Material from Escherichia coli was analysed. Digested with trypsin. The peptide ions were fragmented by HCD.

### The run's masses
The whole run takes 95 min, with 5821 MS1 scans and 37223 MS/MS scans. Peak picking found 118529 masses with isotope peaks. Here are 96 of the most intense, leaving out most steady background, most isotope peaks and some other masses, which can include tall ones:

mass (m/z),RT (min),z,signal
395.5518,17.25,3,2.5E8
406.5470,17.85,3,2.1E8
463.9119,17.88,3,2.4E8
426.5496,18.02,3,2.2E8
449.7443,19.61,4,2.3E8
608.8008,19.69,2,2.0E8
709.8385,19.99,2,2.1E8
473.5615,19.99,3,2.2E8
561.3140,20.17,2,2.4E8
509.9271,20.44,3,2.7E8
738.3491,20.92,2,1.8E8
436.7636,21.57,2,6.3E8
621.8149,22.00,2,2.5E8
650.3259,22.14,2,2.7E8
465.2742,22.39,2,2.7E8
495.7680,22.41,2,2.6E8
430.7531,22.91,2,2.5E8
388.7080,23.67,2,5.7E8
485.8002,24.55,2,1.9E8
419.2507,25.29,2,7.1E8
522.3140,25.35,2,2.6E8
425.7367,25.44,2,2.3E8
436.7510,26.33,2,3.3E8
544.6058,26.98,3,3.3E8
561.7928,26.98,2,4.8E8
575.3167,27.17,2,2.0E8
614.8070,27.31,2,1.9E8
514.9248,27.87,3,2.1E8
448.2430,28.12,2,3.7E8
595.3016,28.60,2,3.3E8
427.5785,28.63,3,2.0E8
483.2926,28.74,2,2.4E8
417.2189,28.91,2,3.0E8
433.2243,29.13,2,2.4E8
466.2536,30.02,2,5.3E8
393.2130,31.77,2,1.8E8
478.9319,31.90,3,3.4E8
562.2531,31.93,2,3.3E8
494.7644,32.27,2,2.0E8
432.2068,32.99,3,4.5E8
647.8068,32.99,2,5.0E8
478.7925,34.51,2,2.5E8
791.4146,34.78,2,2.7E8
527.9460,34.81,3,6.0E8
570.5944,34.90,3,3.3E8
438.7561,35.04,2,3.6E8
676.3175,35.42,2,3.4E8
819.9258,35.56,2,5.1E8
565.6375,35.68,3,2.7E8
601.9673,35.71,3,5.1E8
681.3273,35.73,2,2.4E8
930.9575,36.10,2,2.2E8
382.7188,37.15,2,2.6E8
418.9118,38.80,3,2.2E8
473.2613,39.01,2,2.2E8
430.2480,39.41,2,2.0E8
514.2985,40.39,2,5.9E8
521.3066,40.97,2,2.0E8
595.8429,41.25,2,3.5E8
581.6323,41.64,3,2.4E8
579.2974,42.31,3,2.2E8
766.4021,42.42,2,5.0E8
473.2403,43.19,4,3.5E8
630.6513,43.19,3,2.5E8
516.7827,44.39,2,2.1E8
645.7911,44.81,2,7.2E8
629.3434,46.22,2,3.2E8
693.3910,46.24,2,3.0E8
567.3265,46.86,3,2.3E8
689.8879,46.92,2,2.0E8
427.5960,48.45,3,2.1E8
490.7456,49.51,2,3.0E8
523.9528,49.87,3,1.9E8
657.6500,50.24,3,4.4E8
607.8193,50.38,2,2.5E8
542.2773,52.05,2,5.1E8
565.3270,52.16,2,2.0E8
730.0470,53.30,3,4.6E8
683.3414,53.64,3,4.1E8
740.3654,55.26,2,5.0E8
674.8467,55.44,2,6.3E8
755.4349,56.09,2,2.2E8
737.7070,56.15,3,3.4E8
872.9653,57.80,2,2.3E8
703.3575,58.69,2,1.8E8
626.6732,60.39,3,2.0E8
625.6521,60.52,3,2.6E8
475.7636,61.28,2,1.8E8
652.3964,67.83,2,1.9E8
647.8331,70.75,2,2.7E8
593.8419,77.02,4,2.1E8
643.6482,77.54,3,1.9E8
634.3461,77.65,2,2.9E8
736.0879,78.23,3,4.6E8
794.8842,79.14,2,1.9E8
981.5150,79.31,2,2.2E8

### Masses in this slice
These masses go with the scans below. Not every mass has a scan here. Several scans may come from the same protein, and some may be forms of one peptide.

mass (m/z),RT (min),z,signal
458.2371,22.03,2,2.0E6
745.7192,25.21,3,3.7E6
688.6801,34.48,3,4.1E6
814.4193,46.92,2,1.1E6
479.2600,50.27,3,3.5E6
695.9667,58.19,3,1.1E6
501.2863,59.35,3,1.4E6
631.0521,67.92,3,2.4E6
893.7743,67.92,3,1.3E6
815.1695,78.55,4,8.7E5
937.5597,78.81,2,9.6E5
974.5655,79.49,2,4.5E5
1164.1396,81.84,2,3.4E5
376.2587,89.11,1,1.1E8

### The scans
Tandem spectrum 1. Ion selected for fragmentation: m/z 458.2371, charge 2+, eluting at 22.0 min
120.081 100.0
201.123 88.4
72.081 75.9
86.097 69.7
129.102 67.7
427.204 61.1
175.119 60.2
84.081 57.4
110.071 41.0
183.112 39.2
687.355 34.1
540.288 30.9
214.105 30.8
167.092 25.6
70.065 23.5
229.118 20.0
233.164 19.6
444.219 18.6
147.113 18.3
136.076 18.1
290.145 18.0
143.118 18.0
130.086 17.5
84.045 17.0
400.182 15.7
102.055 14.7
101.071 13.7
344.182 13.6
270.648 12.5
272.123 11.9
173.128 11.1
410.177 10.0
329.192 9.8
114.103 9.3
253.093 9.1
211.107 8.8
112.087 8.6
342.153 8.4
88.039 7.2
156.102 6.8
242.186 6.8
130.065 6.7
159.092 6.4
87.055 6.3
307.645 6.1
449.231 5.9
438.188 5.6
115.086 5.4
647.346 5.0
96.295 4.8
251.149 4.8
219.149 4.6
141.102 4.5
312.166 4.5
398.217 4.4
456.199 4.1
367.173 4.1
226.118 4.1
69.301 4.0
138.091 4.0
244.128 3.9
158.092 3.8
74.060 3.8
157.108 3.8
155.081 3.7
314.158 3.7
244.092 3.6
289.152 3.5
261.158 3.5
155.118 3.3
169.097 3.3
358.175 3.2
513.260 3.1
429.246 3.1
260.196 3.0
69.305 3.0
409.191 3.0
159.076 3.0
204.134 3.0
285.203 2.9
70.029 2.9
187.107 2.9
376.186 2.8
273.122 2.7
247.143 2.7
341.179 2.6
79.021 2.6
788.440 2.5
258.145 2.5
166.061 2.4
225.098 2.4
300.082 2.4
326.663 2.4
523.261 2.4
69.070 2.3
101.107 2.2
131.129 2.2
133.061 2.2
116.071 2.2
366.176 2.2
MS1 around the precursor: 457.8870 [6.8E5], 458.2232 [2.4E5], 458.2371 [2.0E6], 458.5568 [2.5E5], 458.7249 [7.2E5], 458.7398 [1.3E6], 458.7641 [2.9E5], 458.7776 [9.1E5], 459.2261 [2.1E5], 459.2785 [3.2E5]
Candidate: EVFIHDR - 99%
From: Helicase (Z5899, A0A9Q6ZU62)
Explained peaks: 72.081: V immonium | 84.045: E-H2O immonium | 86.097: L/I immonium | 88.039: D immonium | 102.055: a1 | 110.071: H immonium | 112.087: R-NH3 immonium | 120.081: F immonium | 157.108: y1-H2O | 158.092: y1-NH3 | 175.119: y1 | 201.123: a2 | 211.107: b2-H2O | 219.149: int(VF-CO) | 225.098: int(HD-CO) | 229.118: b2 | 233.164: int(FI-CO) | 247.143: int(VF) | 251.149: int(IH) | 253.093: int(HD) | 261.158: int(FI) | 270.648: y4^2 | 273.122: y2-NH3 | 290.145: y2 | 344.182: y5^2 | 358.175: b3-H2O | 366.176: int(IHD) | 376.186: b3 | 398.217: int(FIH) | 409.191: y3-H2O | 410.177: y3-NH3 | 427.204: y3 | 449.231: precursor-H2O^2 | 523.261: y4-NH3 | 540.288: y4 | 687.355: y5

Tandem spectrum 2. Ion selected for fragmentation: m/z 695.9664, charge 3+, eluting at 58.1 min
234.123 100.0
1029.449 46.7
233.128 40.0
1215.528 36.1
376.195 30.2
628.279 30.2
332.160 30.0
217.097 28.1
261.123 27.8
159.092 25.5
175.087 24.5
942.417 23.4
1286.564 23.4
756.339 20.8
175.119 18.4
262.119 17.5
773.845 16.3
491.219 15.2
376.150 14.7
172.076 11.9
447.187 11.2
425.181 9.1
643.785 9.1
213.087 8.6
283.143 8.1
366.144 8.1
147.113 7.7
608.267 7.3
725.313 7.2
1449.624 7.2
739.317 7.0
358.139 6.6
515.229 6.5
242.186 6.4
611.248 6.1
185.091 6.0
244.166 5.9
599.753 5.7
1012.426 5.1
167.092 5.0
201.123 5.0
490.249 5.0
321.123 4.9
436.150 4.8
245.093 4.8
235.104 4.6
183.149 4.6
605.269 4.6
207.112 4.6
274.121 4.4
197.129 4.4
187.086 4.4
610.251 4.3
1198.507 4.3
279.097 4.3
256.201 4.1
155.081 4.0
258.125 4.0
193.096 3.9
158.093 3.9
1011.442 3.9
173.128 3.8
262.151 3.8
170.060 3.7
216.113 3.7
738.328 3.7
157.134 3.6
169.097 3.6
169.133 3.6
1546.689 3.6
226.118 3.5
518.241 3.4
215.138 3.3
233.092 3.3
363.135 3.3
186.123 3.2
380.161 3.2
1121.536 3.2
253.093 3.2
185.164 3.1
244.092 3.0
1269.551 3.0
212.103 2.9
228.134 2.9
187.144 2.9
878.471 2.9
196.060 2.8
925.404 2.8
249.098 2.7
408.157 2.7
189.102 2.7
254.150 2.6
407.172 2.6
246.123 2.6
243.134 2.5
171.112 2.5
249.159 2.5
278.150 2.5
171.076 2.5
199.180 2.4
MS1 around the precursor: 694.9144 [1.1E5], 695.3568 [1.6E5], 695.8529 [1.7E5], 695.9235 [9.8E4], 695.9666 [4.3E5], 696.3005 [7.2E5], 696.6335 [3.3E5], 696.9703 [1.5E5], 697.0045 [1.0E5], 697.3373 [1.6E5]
Candidate: NFYDPYAWSWQHDNSR - 99%
From: Exodeoxyribonuclease I (sbcB, P04995)
Explained peaks: 158.093: y1-NH3 | 159.092: W immonium | 175.119: y1 | 185.091: int(DP-CO) | 213.087: int(DP) | 233.128: int(PY-CO) | 234.123: a2 | 245.093: b2-NH3 | 253.093: int(HD) | 258.125: int(AW) | 261.123: int(PY) | 262.119: b2 | 262.151: y2 | 279.097: int(YD) | 332.160: int(PYA) | 376.150: int(YDP) | 376.195: y3 | 407.172: b3-H2O | 408.157: b3-NH3 | 425.181: b3 | 447.187: int(DPYA) | 491.219: y4 | 515.229: y8^2 | 518.241: int(PYAW) | 599.753: y9-NH3^2 | 605.269: int(PYAWS) | 608.267: y9^2 | 611.248: y5-NH3 | 628.279: y5 | 643.785: y10^2 | 725.313: y11^2 | 738.328: y6-H2O | 739.317: y6-NH3 | 756.339: y6 | 773.845: y12^2 | 942.417: y7 | 1011.442: y8-H2O | 1012.426: y8-NH3 | 1029.449: y8 | 1198.507: y9-NH3 | 1215.528: y9 | 1286.564: y10 | 1449.624: y11 | 1546.689: y12

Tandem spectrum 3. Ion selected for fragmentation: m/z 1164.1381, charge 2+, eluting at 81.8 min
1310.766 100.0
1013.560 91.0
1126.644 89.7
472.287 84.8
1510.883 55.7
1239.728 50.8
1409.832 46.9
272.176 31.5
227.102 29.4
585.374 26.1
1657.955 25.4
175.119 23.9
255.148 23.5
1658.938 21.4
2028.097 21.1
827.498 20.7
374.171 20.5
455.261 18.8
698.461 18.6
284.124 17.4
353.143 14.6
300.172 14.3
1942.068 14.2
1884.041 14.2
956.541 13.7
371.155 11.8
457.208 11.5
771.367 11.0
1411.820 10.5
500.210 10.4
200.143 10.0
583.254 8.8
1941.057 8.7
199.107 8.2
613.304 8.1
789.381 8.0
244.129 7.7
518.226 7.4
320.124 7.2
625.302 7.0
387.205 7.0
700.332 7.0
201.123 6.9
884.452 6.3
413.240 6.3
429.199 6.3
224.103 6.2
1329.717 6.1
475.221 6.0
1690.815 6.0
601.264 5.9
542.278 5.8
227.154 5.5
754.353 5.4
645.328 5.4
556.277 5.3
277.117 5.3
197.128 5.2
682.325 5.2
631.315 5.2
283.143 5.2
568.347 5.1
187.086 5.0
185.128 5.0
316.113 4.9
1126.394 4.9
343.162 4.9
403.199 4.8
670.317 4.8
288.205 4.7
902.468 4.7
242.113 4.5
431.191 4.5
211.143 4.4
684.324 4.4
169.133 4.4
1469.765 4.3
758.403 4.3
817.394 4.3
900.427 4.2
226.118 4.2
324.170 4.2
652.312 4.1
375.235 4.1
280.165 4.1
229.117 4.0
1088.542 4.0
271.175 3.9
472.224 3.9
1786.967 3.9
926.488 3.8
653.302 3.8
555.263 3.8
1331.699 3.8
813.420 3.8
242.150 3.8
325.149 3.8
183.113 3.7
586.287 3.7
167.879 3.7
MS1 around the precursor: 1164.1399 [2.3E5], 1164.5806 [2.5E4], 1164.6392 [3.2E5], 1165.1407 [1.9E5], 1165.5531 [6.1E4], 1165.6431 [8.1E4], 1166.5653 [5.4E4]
Candidate: WLSGPEFTVAILGEEILPSIR - 99%
From: D-alanine--D-alanine ligase B (ddlB, P07862)
Explained peaks: 175.119: y1 | 183.113: int(LS-H2O) | 185.128: int(AI) | 199.107: int(PE-CO) | 201.123: int(LS) | 211.143: int(LP) | 224.103: int(SGP-H2O) | 227.102: int(PE) | 242.113: int(SGP) | 271.175: y2-NH3 | 272.176: a2 | 277.117: int(EF) | 284.124: int(GPE) | 288.205: y2 | 300.172: b2 | 316.113: int(GEE) | 371.155: int(SGPE) | 374.171: int(PEF) | 375.235: y3 | 387.205: b3 | 413.240: int(ILGE) | 429.199: int(LGEE) | 431.191: int(GPEF) | 455.261: y4-NH3 | 472.287: y4 | 475.221: int(PEFT) | 568.347: y5-NH3 | 585.374: y5 | 645.328: int(PEFTVA) | 652.312: b6-H2O | 670.317: b6 | 698.461: y6 | 817.394: b7 | 827.498: y7 | 900.427: b8-H2O | 956.541: y8 | 1013.560: y9 | 1088.542: b10 | 1126.644: y10 | 1239.728: y11 | 1310.766: y12 | 1409.832: y13 | 1510.883: y14 | 1657.955: y15 | 1884.041: y17 | 1941.057: y18 | 1942.068: y18 M+1 | 2028.097: y19

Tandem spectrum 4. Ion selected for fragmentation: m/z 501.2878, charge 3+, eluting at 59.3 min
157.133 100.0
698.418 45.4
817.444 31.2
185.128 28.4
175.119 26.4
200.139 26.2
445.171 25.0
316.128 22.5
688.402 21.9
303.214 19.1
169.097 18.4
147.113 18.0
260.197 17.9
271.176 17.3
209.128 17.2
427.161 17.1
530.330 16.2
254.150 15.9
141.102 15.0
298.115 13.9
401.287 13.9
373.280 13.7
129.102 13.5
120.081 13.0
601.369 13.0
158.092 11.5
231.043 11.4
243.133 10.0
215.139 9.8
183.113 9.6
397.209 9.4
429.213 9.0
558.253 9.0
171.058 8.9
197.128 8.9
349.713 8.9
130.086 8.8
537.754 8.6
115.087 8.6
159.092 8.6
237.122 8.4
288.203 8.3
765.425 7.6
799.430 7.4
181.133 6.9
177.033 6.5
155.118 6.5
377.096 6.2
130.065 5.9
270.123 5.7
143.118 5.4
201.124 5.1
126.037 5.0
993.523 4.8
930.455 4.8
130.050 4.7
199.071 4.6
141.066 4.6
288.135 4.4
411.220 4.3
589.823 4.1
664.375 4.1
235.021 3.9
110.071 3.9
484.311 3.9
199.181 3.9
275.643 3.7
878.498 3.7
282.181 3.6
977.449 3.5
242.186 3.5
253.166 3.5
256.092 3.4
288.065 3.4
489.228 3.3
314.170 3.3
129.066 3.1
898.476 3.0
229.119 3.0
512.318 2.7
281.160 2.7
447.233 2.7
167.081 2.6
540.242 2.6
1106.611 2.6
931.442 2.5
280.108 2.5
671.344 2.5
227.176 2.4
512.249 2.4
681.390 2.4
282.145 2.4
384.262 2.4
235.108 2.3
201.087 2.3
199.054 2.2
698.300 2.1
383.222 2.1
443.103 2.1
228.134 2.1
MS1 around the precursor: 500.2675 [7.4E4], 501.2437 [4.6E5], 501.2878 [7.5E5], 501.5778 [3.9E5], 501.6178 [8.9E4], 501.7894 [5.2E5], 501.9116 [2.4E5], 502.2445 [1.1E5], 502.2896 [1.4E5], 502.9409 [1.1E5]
Candidate: NLPALDITFVDKR - 90%
From: Exodeoxyribonuclease I (sbcB, P04995)
Explained peaks: 120.081: F immonium | 158.092: y1-NH3 | 175.119: y1 | 200.139: a2 | 228.134: b2 | 303.214: y2 | 383.222: y6^2 | 664.375: y5 | 765.425: y6 | 878.498: y7 | 993.523: y8 | 1106.611: y9

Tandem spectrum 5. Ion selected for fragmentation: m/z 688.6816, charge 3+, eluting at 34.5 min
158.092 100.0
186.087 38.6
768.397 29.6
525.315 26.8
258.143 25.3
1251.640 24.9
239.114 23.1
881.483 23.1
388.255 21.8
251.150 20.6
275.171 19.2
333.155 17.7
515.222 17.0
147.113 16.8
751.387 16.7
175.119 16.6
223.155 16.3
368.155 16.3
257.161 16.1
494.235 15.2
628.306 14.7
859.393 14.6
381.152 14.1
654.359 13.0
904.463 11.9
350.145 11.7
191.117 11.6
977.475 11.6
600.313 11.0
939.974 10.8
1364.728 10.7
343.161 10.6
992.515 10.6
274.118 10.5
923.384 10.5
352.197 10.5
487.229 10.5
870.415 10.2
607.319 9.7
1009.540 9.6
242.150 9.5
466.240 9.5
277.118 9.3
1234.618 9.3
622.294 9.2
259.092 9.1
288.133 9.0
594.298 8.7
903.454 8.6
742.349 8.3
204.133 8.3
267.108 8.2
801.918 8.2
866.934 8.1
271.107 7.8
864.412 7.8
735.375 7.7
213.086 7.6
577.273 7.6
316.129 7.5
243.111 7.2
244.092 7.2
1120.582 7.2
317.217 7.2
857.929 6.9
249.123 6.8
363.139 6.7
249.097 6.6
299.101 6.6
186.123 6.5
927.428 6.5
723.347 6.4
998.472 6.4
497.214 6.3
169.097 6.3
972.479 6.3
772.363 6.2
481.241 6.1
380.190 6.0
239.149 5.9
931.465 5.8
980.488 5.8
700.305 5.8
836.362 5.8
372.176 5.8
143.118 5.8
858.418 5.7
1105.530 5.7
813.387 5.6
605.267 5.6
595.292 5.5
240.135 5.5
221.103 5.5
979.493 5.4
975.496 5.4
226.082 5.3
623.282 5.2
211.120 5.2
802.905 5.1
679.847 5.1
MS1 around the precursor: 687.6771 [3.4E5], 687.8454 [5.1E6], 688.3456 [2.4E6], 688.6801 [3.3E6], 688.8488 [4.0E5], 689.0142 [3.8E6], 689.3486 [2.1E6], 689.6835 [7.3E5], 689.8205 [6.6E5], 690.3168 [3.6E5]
Candidate: NAFETHINQQLNEHLQK - 99%
From: Helicase (Z5899, A0A9Q6ZU62)
Explained peaks: 147.113: y1 | 158.092: a2 | 186.087: b2 | 211.120: int(TH-CO) | 221.103: int(TH-H2O) | 223.155: int(HI-CO) | 226.082: int(NE-H2O) | 239.114: int(TH) | 242.150: int(QL) | 244.092: int(NE) | 249.097: int(EH-H2O) | 249.123: int(FE-CO) | 251.150: int(HI) | 257.161: y2-H2O | 258.143: y2-NH3 | 267.108: int(EH) | 275.171: y2 | 277.118: int(FE) | 316.129: b3-NH3 | 333.155: b3 | 350.145: int(ETH-H2O) | 352.197: int(THI) | 363.139: int(NEH-H2O) | 368.155: int(ETH) | 380.190: int(EHL) | 381.152: int(NEH) | 388.255: y3 | 466.240: int(THIN) | 481.241: int(ETHI) | 494.235: int(LNEH) | 515.222: int(FETH) | 525.315: y4 | 654.359: y5 | 700.305: b6 | 768.397: y6 | 801.918: y13^2 | 813.387: b7 | 857.929: y14-NH3^2 | 881.483: y7 | 927.428: b8 | 931.465: y15-NH3^2 | 939.974: y15^2 | 975.496: y16^2 | 992.515: y8-NH3 | 1009.540: y8 | 1120.582: y9-NH3 | 1234.618: y10-NH3 | 1251.640: y10 | 1364.728: y11

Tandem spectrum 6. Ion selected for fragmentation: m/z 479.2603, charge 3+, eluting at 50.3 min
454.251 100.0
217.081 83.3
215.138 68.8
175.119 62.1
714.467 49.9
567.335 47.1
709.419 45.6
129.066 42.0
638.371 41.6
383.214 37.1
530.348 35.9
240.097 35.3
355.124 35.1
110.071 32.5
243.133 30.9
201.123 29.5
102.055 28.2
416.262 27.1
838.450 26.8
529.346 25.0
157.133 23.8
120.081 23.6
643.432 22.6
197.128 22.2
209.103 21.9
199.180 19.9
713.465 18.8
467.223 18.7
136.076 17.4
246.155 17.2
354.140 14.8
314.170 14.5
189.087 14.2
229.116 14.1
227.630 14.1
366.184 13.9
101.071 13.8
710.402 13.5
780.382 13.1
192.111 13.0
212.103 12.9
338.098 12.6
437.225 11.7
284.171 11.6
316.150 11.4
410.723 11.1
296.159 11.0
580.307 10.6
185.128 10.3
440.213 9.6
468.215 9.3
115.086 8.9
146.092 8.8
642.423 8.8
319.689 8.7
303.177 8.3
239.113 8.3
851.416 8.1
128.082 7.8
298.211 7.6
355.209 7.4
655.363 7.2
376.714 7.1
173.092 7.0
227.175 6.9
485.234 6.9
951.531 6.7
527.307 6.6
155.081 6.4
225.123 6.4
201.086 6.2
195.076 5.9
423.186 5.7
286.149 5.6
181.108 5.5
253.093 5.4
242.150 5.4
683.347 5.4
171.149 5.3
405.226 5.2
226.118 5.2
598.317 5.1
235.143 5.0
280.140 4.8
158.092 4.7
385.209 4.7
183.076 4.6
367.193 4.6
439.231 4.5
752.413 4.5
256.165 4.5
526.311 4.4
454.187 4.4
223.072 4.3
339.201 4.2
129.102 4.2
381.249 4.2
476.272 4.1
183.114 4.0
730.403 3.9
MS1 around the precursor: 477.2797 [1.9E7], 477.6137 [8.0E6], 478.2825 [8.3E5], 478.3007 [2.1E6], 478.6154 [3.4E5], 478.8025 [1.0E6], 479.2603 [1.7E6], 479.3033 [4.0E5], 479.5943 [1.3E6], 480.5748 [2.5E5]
Candidate: QQDLLEAAIAHAR - 99%
From: Helicase (Z5899, A0A9Q6ZU62)
Explained peaks: 101.071: a1 | 102.055: E immonium | 110.071: H immonium | 157.133: int(AI-CO) | 158.092: y1-NH3 | 173.092: int(EA-CO) | 175.119: y1 | 181.108: int(AH-CO) | 183.076: int(EA-H2O) | 185.128: int(AI) | 192.111: y3^2 | 199.180: int(LL-CO) | 201.086: int(EA) | 201.123: int(DL-CO) | 209.103: int(AH) | 227.175: int(LL) | 227.630: y4^2 | 229.116: int(DL) | 239.113: b2-H2O | 240.097: b2-NH3 | 246.155: y2 | 256.165: int(AAI) | 280.140: int(AHA) | 284.171: y5^2 | 319.689: y6^2 | 354.140: b3-H2O | 355.124: b3-NH3 | 355.209: y7^2 | 366.184: y3-NH3 | 383.214: y3 | 385.209: int(LEAA) | 410.723: y8-H2O^2 | 437.225: y4-NH3 | 454.251: y4 | 467.223: b4-H2O | 476.272: y9^2 | 485.234: b4 | 567.335: y5 | 580.307: b5-H2O | 598.317: b5 | 638.371: y6 | 780.382: b7-H2O | 838.450: y8 | 851.416: b8-H2O | 951.531: y9
Apparently also in the isolation window: EIALILQR (2+), giving 243.133: b2 | 303.177: y2 | 314.170: b3 | 416.262: y3 | 529.346: y4 | 713.465: y6

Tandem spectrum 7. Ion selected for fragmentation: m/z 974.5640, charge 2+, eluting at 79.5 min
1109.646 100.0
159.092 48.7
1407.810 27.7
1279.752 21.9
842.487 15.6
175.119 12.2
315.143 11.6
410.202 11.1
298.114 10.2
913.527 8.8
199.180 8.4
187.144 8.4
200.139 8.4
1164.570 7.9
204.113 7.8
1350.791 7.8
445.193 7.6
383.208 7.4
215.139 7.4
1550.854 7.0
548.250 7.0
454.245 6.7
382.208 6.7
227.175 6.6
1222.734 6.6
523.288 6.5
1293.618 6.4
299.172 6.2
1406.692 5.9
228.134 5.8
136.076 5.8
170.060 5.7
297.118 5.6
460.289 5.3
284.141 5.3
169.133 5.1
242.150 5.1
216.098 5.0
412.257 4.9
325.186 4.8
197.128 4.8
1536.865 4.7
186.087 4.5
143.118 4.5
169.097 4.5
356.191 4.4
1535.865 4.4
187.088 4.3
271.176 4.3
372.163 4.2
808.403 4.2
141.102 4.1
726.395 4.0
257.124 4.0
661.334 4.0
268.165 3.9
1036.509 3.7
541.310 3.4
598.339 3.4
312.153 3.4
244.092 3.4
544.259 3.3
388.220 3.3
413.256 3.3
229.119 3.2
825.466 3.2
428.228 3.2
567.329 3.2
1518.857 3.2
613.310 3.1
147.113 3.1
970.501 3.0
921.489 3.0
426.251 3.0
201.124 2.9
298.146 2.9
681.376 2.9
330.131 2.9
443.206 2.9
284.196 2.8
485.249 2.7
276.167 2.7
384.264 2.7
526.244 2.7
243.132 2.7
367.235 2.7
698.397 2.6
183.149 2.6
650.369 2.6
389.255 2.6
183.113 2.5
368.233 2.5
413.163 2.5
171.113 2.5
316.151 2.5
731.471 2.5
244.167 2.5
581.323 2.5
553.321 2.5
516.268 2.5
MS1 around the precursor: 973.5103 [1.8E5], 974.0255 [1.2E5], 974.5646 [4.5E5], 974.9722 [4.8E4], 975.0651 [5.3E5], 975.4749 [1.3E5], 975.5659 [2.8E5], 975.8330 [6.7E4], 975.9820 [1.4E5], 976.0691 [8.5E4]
Candidate: LLWQGAGLPVAPWVALTR - 99%
From: D-alanine--D-alanine ligase B (ddlB, P07862)
Explained peaks: 141.102: int(AP-CO) | 143.118: int(GL-CO) | 159.092: W immonium | 169.097: int(AP) | 169.133: int(PV-CO) | 171.113: int(GL) | 175.119: y1 | 186.087: int(QG) | 187.144: int(LT-CO) | 197.128: int(PV) | 199.180: a2 | 215.139: int(LT) | 227.175: b2 | 242.150: int(AGL) | 257.124: int(QGA) | 268.165: int(GLP) | 276.167: y2 | 284.141: int(PW) | 284.196: int(VAL) | 299.172: int(GAGL) | 315.143: int(WQ) | 367.235: int(GLPV) | 383.208: int(PWV) | 389.255: y3 | 413.256: b3 | 428.228: int(LWQ) | 443.206: int(WQGA) | 454.245: int(VAPW) | 460.289: y4 | 485.249: int(LWQG) | 541.310: b4 | 567.329: int(PWVAL) | 598.339: b5 | 650.369: int(PVAPWV) | 698.397: a7 | 726.395: b7 | 825.466: y7-NH3 | 842.487: y7 | 913.527: y8 | 1109.646: y10 | 1222.734: y11 | 1279.752: y12 | 1350.791: y13 | 1407.810: y14 | 1518.857: y15-NH3 | 1535.865: y15 | 1536.865: y15 M+1

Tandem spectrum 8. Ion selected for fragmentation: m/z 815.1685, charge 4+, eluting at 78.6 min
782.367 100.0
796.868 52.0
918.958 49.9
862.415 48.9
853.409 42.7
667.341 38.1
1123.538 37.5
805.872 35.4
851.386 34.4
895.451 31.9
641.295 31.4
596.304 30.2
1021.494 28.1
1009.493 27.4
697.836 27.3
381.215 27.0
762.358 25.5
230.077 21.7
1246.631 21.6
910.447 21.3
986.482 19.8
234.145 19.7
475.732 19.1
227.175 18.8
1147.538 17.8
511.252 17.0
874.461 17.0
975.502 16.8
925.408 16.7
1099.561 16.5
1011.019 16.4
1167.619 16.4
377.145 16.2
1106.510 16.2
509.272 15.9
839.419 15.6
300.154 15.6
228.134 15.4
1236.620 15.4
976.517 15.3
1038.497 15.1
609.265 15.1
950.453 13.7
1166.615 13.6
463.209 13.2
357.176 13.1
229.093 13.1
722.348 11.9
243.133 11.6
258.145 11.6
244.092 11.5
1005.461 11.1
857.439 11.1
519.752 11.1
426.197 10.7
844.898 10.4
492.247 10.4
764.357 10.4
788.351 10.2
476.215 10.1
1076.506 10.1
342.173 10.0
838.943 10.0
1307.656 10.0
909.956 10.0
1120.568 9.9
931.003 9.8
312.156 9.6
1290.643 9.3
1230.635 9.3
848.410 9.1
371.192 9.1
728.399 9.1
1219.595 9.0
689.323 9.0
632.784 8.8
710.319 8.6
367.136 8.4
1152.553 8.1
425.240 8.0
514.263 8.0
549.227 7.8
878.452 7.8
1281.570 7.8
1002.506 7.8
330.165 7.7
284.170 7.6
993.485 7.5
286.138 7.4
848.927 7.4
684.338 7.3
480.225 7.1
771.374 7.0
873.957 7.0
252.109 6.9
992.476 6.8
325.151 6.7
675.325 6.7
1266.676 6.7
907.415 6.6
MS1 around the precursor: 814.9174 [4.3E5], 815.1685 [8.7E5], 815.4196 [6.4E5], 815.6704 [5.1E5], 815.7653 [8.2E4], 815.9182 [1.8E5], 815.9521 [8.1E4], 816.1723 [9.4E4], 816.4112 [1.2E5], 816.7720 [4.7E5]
Candidate: KDHNSQSQINELESLLLALNNIDASQFSK selected as M+1 - 99%
From: Helicase (Z5899, A0A9Q6ZU62)
Explained peaks: 227.175: int(LL) | 228.134: int(IN) | 229.093: int(NN) | 234.145: y2 | 243.133: int(EL) | 244.092: int(NE) | 252.109: int(HN) | 300.154: int(IDA) | 312.156: int(LES-H2O) | 330.165: int(LES) | 357.176: int(INE) | 367.136: int(DHN) | 381.215: y3 | 463.209: b8^2 | 492.247: y4-NH3 | 509.272: y4 | 519.752: b9^2 | 596.304: y5 | 632.784: b11-NH3^2 | 641.295: b11^2 | 667.341: y6 | 689.323: b12-NH3^2 | 697.836: b12^2 | 710.319: b6 | 762.358: b13^2 | 764.357: y7-H2O | 782.367: y7 | 796.868: b14-H2O^2 | 805.872: b14^2 | 853.409: b15-H2O^2 | 862.415: b15^2 | 895.451: y8 | 909.956: b16-H2O^2 | 910.447: b16-NH3^2 | 918.958: b16^2 | 925.408: b8 | 975.502: b17^2 | 992.476: y9-NH3 | 993.485: y9-NH3 M+1 | 1002.506: b18-NH3^2 | 1009.493: y9 | 1011.019: b18^2 | 1038.497: b9 | 1106.510: y10-NH3 | 1123.538: y10 | 1166.615: y21^2 | 1219.595: y11-NH3 | 1236.620: y11 | 1281.570: b11 | 1290.643: y12-NH3 | 1307.656: y12

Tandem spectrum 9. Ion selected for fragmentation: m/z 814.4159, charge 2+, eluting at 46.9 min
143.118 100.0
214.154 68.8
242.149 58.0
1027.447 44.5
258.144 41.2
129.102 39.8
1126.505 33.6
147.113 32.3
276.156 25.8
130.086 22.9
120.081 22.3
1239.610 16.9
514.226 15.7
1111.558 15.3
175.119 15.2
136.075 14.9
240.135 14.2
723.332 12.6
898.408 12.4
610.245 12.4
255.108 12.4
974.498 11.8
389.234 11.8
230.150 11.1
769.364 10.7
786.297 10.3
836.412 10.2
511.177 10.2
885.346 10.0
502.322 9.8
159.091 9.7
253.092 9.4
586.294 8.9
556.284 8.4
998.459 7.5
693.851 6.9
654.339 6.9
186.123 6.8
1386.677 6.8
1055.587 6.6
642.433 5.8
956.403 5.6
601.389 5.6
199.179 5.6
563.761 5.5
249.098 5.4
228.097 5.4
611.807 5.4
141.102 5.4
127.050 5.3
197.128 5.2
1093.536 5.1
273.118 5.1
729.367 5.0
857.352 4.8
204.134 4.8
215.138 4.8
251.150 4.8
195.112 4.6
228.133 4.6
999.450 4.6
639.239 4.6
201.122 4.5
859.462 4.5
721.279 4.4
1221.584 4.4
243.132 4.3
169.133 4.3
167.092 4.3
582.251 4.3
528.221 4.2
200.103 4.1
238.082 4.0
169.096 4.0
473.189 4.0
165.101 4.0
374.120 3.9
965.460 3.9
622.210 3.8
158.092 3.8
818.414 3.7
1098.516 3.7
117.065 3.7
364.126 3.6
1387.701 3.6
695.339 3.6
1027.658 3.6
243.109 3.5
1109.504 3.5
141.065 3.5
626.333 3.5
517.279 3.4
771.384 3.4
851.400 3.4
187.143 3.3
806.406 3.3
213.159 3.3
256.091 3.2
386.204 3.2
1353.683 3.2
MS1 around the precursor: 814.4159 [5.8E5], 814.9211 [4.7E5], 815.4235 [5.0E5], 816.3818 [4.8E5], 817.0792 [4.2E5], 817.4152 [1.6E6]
Candidate: [+57.0215]-LAFQHDEEVLIEK - 85%
From: D-alanine--D-alanine ligase B (ddlB, P07862)
Explained peaks: 120.081: F immonium | 129.102: y1-H2O | 130.086: y1-NH3 | 143.118: a1 | 147.113: y1 | 213.159: int(VL) | 214.154: a2 | 215.138: int(IE-CO) | 242.149: b2 | 243.132: int(IE) | 253.092: int(HD) | 258.144: y2-H2O | 276.156: y2 | 374.120: int(DEE) | 389.234: y3 | 473.189: int(DEEV) | 502.322: y4 | 511.177: int(HDEE) | 514.226: b8^2 | 517.279: b4 | 528.221: int(FQHD) | 556.284: y9^2 | 563.761: b9^2 | 601.389: y5 | 611.807: y10-NH3^2 | 654.339: b5 | 693.851: y11^2 | 729.367: y12^2 | 769.364: b6 | 859.462: y7 | 898.408: b7 | 974.498: y8 | 999.450: a8 | 1027.447: b8 | 1093.536: y9-H2O | 1098.516: a9 | 1109.504: b9-NH3 | 1111.558: y9 | 1126.505: b9 | 1221.584: b10-H2O | 1239.610: b10 | 1386.677: y11

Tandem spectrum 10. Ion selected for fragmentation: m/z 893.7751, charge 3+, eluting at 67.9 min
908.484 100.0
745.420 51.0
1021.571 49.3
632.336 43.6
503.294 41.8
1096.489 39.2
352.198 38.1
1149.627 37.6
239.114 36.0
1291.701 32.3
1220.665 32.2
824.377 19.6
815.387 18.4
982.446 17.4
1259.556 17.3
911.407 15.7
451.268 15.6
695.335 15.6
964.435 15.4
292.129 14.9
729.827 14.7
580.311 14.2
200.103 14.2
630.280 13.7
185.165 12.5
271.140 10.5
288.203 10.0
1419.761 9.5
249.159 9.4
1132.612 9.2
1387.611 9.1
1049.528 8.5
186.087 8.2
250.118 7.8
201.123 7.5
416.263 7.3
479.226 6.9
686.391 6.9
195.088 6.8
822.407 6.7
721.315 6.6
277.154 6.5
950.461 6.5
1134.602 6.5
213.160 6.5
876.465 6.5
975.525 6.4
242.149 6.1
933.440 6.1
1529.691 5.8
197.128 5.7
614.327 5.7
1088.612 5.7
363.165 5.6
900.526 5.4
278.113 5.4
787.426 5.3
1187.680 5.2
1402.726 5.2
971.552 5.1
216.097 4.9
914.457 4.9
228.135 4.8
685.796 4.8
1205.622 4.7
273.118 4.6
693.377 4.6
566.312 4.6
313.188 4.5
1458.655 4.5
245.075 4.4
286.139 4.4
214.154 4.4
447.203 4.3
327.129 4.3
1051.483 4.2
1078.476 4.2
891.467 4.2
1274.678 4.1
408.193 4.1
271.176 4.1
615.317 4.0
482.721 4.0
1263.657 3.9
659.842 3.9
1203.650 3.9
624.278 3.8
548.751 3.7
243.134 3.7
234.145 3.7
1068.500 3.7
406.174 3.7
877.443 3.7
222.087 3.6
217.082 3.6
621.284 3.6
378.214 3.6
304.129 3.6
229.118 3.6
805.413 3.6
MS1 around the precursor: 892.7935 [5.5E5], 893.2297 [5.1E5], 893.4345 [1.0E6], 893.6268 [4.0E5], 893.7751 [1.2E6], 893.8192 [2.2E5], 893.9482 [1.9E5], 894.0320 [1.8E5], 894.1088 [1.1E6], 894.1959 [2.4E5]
Candidate: THLVEDESANYQAAQLYIESQLR selected as M+1 - 99%
From: Helicase (Z5899, A0A9Q6ZU62)
Explained peaks: 185.165: int(LV-CO) | 186.087: int(AN) | 200.103: int(QA) | 201.123: int(VE-CO) | 213.160: int(LV) | 214.154: int(QL-CO) | 216.097: int(SQ) | 217.082: int(ES) | 229.118: int(VE) | 239.114: b2 | 242.149: int(QL) | 243.134: int(IE) | 245.075: int(ED) | 249.159: int(LY-CO) | 250.118: int(NY-CO) | 271.140: int(QAA) | 271.176: y2-NH3 | 273.118: int(SAN) | 277.154: int(LY) | 278.113: int(NY) | 288.203: y2 | 292.129: int(YQ) | 313.188: int(AQL) | 352.198: b3 | 363.165: int(YQA) | 406.174: int(NYQ) | 416.263: y3 | 447.203: b8-H2O^2 | 451.268: b4 | 482.721: b9-H2O^2 | 503.294: y4 | 548.751: b10^2 | 566.312: y9-H2O^2 | 580.311: b5 | 614.327: y5-H2O | 630.280: b11^2 | 632.336: y5 | 685.796: b12-NH3^2 | 695.335: b6 | 721.315: b13-NH3^2 | 729.827: b13^2 | 745.420: y6 | 824.377: b7 | 908.484: y7 | 911.407: b8 | 964.435: b9-H2O | 982.446: b9 | 1021.571: y8 | 1068.500: a10 | 1078.476: b10-H2O | 1096.489: b10 | 1149.627: y9 | 1220.665: y10 | 1259.556: b11 | 1274.678: y11-NH3 | 1291.701: y11 | 1387.611: b12 | 1402.726: y12-NH3 | 1419.761: y12 | 1458.655: b13 | 1529.691: b14

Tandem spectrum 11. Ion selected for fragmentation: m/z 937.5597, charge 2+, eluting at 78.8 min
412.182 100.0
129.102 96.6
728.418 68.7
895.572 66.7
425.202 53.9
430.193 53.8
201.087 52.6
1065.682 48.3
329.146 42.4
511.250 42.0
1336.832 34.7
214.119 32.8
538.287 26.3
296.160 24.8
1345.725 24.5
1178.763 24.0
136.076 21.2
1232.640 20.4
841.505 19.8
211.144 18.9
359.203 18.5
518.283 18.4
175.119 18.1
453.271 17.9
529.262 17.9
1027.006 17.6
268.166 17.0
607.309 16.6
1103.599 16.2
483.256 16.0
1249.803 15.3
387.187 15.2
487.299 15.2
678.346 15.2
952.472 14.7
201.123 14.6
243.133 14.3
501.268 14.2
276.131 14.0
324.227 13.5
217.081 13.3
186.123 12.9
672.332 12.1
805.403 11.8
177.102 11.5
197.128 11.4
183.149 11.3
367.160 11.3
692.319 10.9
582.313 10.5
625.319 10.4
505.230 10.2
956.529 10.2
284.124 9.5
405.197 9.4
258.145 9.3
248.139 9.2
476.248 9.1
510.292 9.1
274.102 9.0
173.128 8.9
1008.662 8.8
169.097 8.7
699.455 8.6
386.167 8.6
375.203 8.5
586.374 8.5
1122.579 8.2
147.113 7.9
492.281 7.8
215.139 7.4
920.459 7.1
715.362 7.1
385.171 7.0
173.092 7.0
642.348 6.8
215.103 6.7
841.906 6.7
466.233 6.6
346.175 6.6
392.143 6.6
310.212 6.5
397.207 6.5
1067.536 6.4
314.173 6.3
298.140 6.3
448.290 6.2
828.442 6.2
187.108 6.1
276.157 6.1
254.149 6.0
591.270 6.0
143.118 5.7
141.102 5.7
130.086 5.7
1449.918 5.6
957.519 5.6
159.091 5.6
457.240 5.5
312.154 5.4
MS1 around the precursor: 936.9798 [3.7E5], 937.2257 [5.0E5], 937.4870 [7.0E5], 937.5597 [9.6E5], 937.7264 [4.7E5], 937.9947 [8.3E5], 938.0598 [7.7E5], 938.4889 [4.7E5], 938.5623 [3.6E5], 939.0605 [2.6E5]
Candidate: [-17.0265]-QLAEISALGLPVIVKPSR - 99%
From: D-alanine--D-alanine ligase B (ddlB, P07862)
Explained peaks: 175.119: y1 | 197.128: a2 | 268.166: a3 | 296.160: b3 | 310.212: int(LPV) | 314.173: int(LAE) | 359.203: y3 | 397.207: a4 | 425.202: b4 | 487.299: y4 | 510.292: a5 | 538.287: b5 | 607.309: b6-H2O | 625.319: b6 | 678.346: b7-H2O | 699.455: y6 | 841.505: b17-H2O^2 | 895.572: y8 | 1008.662: y9 | 1065.682: y10 | 1178.763: y11 | 1249.803: y12 | 1336.832: y13 | 1449.918: y14

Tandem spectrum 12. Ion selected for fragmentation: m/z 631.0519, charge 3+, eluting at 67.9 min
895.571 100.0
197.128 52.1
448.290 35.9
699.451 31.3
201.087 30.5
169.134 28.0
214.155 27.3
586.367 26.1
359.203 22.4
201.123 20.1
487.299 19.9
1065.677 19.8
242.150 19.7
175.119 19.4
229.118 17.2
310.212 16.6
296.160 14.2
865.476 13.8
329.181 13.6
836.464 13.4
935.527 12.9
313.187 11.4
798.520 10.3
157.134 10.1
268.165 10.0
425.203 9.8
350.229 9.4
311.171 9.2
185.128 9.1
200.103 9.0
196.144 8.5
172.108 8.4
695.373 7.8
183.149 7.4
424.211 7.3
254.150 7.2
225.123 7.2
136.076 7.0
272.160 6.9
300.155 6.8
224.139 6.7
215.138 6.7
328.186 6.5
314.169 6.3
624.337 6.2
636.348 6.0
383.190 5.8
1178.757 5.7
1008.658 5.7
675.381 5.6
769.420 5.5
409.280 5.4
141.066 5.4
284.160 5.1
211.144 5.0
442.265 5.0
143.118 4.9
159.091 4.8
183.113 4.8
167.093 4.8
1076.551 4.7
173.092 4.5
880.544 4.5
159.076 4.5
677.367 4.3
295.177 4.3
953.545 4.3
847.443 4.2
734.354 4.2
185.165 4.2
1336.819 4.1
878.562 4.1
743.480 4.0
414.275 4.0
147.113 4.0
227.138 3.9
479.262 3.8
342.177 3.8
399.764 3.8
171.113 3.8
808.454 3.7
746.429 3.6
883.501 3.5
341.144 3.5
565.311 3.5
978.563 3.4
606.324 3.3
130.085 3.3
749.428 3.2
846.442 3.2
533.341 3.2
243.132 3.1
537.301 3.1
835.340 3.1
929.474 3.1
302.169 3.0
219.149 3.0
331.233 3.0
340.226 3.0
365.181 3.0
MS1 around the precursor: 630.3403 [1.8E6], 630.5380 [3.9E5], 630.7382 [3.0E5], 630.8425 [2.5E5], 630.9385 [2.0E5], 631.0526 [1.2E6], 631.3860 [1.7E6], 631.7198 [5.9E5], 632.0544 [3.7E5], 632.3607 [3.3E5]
Compared with scan 11, the neutral mass is about 17.03 Da heavier. Shared peaks include scan 11's y3, y4, y6, y8, y9, y10, y11 and y13. Shifted by that mass: that scan's b3 to 313.187.
Candidate: QLAEISALGLPVIVKPSR - 99%
From: D-alanine--D-alanine ligase B (ddlB, P07862)
Explained peaks: 141.066: int(SA-H2O) | 143.118: int(LG-CO) | 157.134: int(LA-CO) | 159.076: int(SA) | 169.134: int(PV-CO) | 171.113: int(LG) | 173.092: int(AE-CO) | 175.119: y1 | 183.113: int(IS-H2O) | 183.149: int(LP-CO) | 185.128: int(LA) | 197.128: int(PV) | 201.087: int(AE) | 201.123: int(IS) | 211.144: int(LP) | 214.155: a2 | 215.138: int(EI-CO) | 224.139: b2-H2O | 225.123: b2-NH3 | 242.150: b2 | 243.132: int(EI) | 254.150: int(ISA-H2O) | 268.165: int(GLP) | 272.160: int(ISA) | 295.177: b3-H2O | 296.160: b3-NH3 | 310.212: int(LPV) | 313.187: b3 | 314.169: int(LAE) | 329.181: int(SALG) | 342.177: y3-NH3 | 350.229: y6^2 | 359.203: y3 | 399.764: y7^2 | 409.280: int(PVIV) | 425.203: b4-NH3 | 448.290: y8^2 | 487.299: y4 | 533.341: y10^2 | 537.301: b5-H2O | 586.367: y5 | 624.337: b6-H2O | 695.373: b7-H2O | 699.451: y6 | 798.520: y7 | 808.454: b8-H2O | 865.476: b9-H2O | 895.571: y8 | 978.563: b10-H2O | 1008.658: y9 | 1065.677: y10 | 1178.757: y11 | 1336.819: y13
Apparently also in the isolation window: DLVVSLAYQVR (2+), giving 229.118: b2 | 328.186: b3 | 565.311: y4 | 636.348: y5 | 749.428: y6 | 836.464: y7 | 935.527: y8

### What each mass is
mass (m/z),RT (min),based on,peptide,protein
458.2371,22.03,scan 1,EVFIHDR,Helicase (A0A9Q6ZU62)
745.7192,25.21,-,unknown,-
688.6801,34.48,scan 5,NAFETHINQQLNEHLQK,Helicase (A0A9Q6ZU62)
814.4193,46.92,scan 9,[+57.0215]-LAFQHDEEVLIEK,ddlB
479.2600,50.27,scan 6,QQDLLEAAIAHAR,Helicase (A0A9Q6ZU62)
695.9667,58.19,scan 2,NFYDPYAWSWQHDNSR,sbcB
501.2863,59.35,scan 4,NLPALDITFVDKR,sbcB
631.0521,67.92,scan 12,QLAEISALGLPVIVKPSR,ddlB
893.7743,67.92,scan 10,THLVEDESANYQAAQLYIESQLR selected as M+1,Helicase (A0A9Q6ZU62)
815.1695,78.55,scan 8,KDHNSQSQINELESLLLALNNIDASQFSK selected as M+1,Helicase (A0A9Q6ZU62)
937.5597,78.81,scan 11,[-17.0265]-QLAEISALGLPVIVKPSR,ddlB
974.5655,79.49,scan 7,LLWQGAGLPVAPWVALTR,ddlB
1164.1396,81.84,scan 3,WLSGPEFTVAILGEEILPSIR,ddlB
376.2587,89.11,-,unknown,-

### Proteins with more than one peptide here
- Scans 1, 5, 6, 8 and 10: 5 peptides of Helicase (Z5899, A0A9Q6ZU62). These scans cover residues 66-88, 398-426 and 845-881 of its 952 residues.
- Scans 2 and 4: 2 peptides of Exodeoxyribonuclease I (sbcB, P04995). These scans cover residues 119-134 and 390-402 of its 475 residues.
- Scans 3, 7, 9, 11 and 12: 4 peptides of D-alanine--D-alanine ligase B (ddlB, P07862). These scans cover residues 102-119, 130-147 and 169-202 of its 306 residues.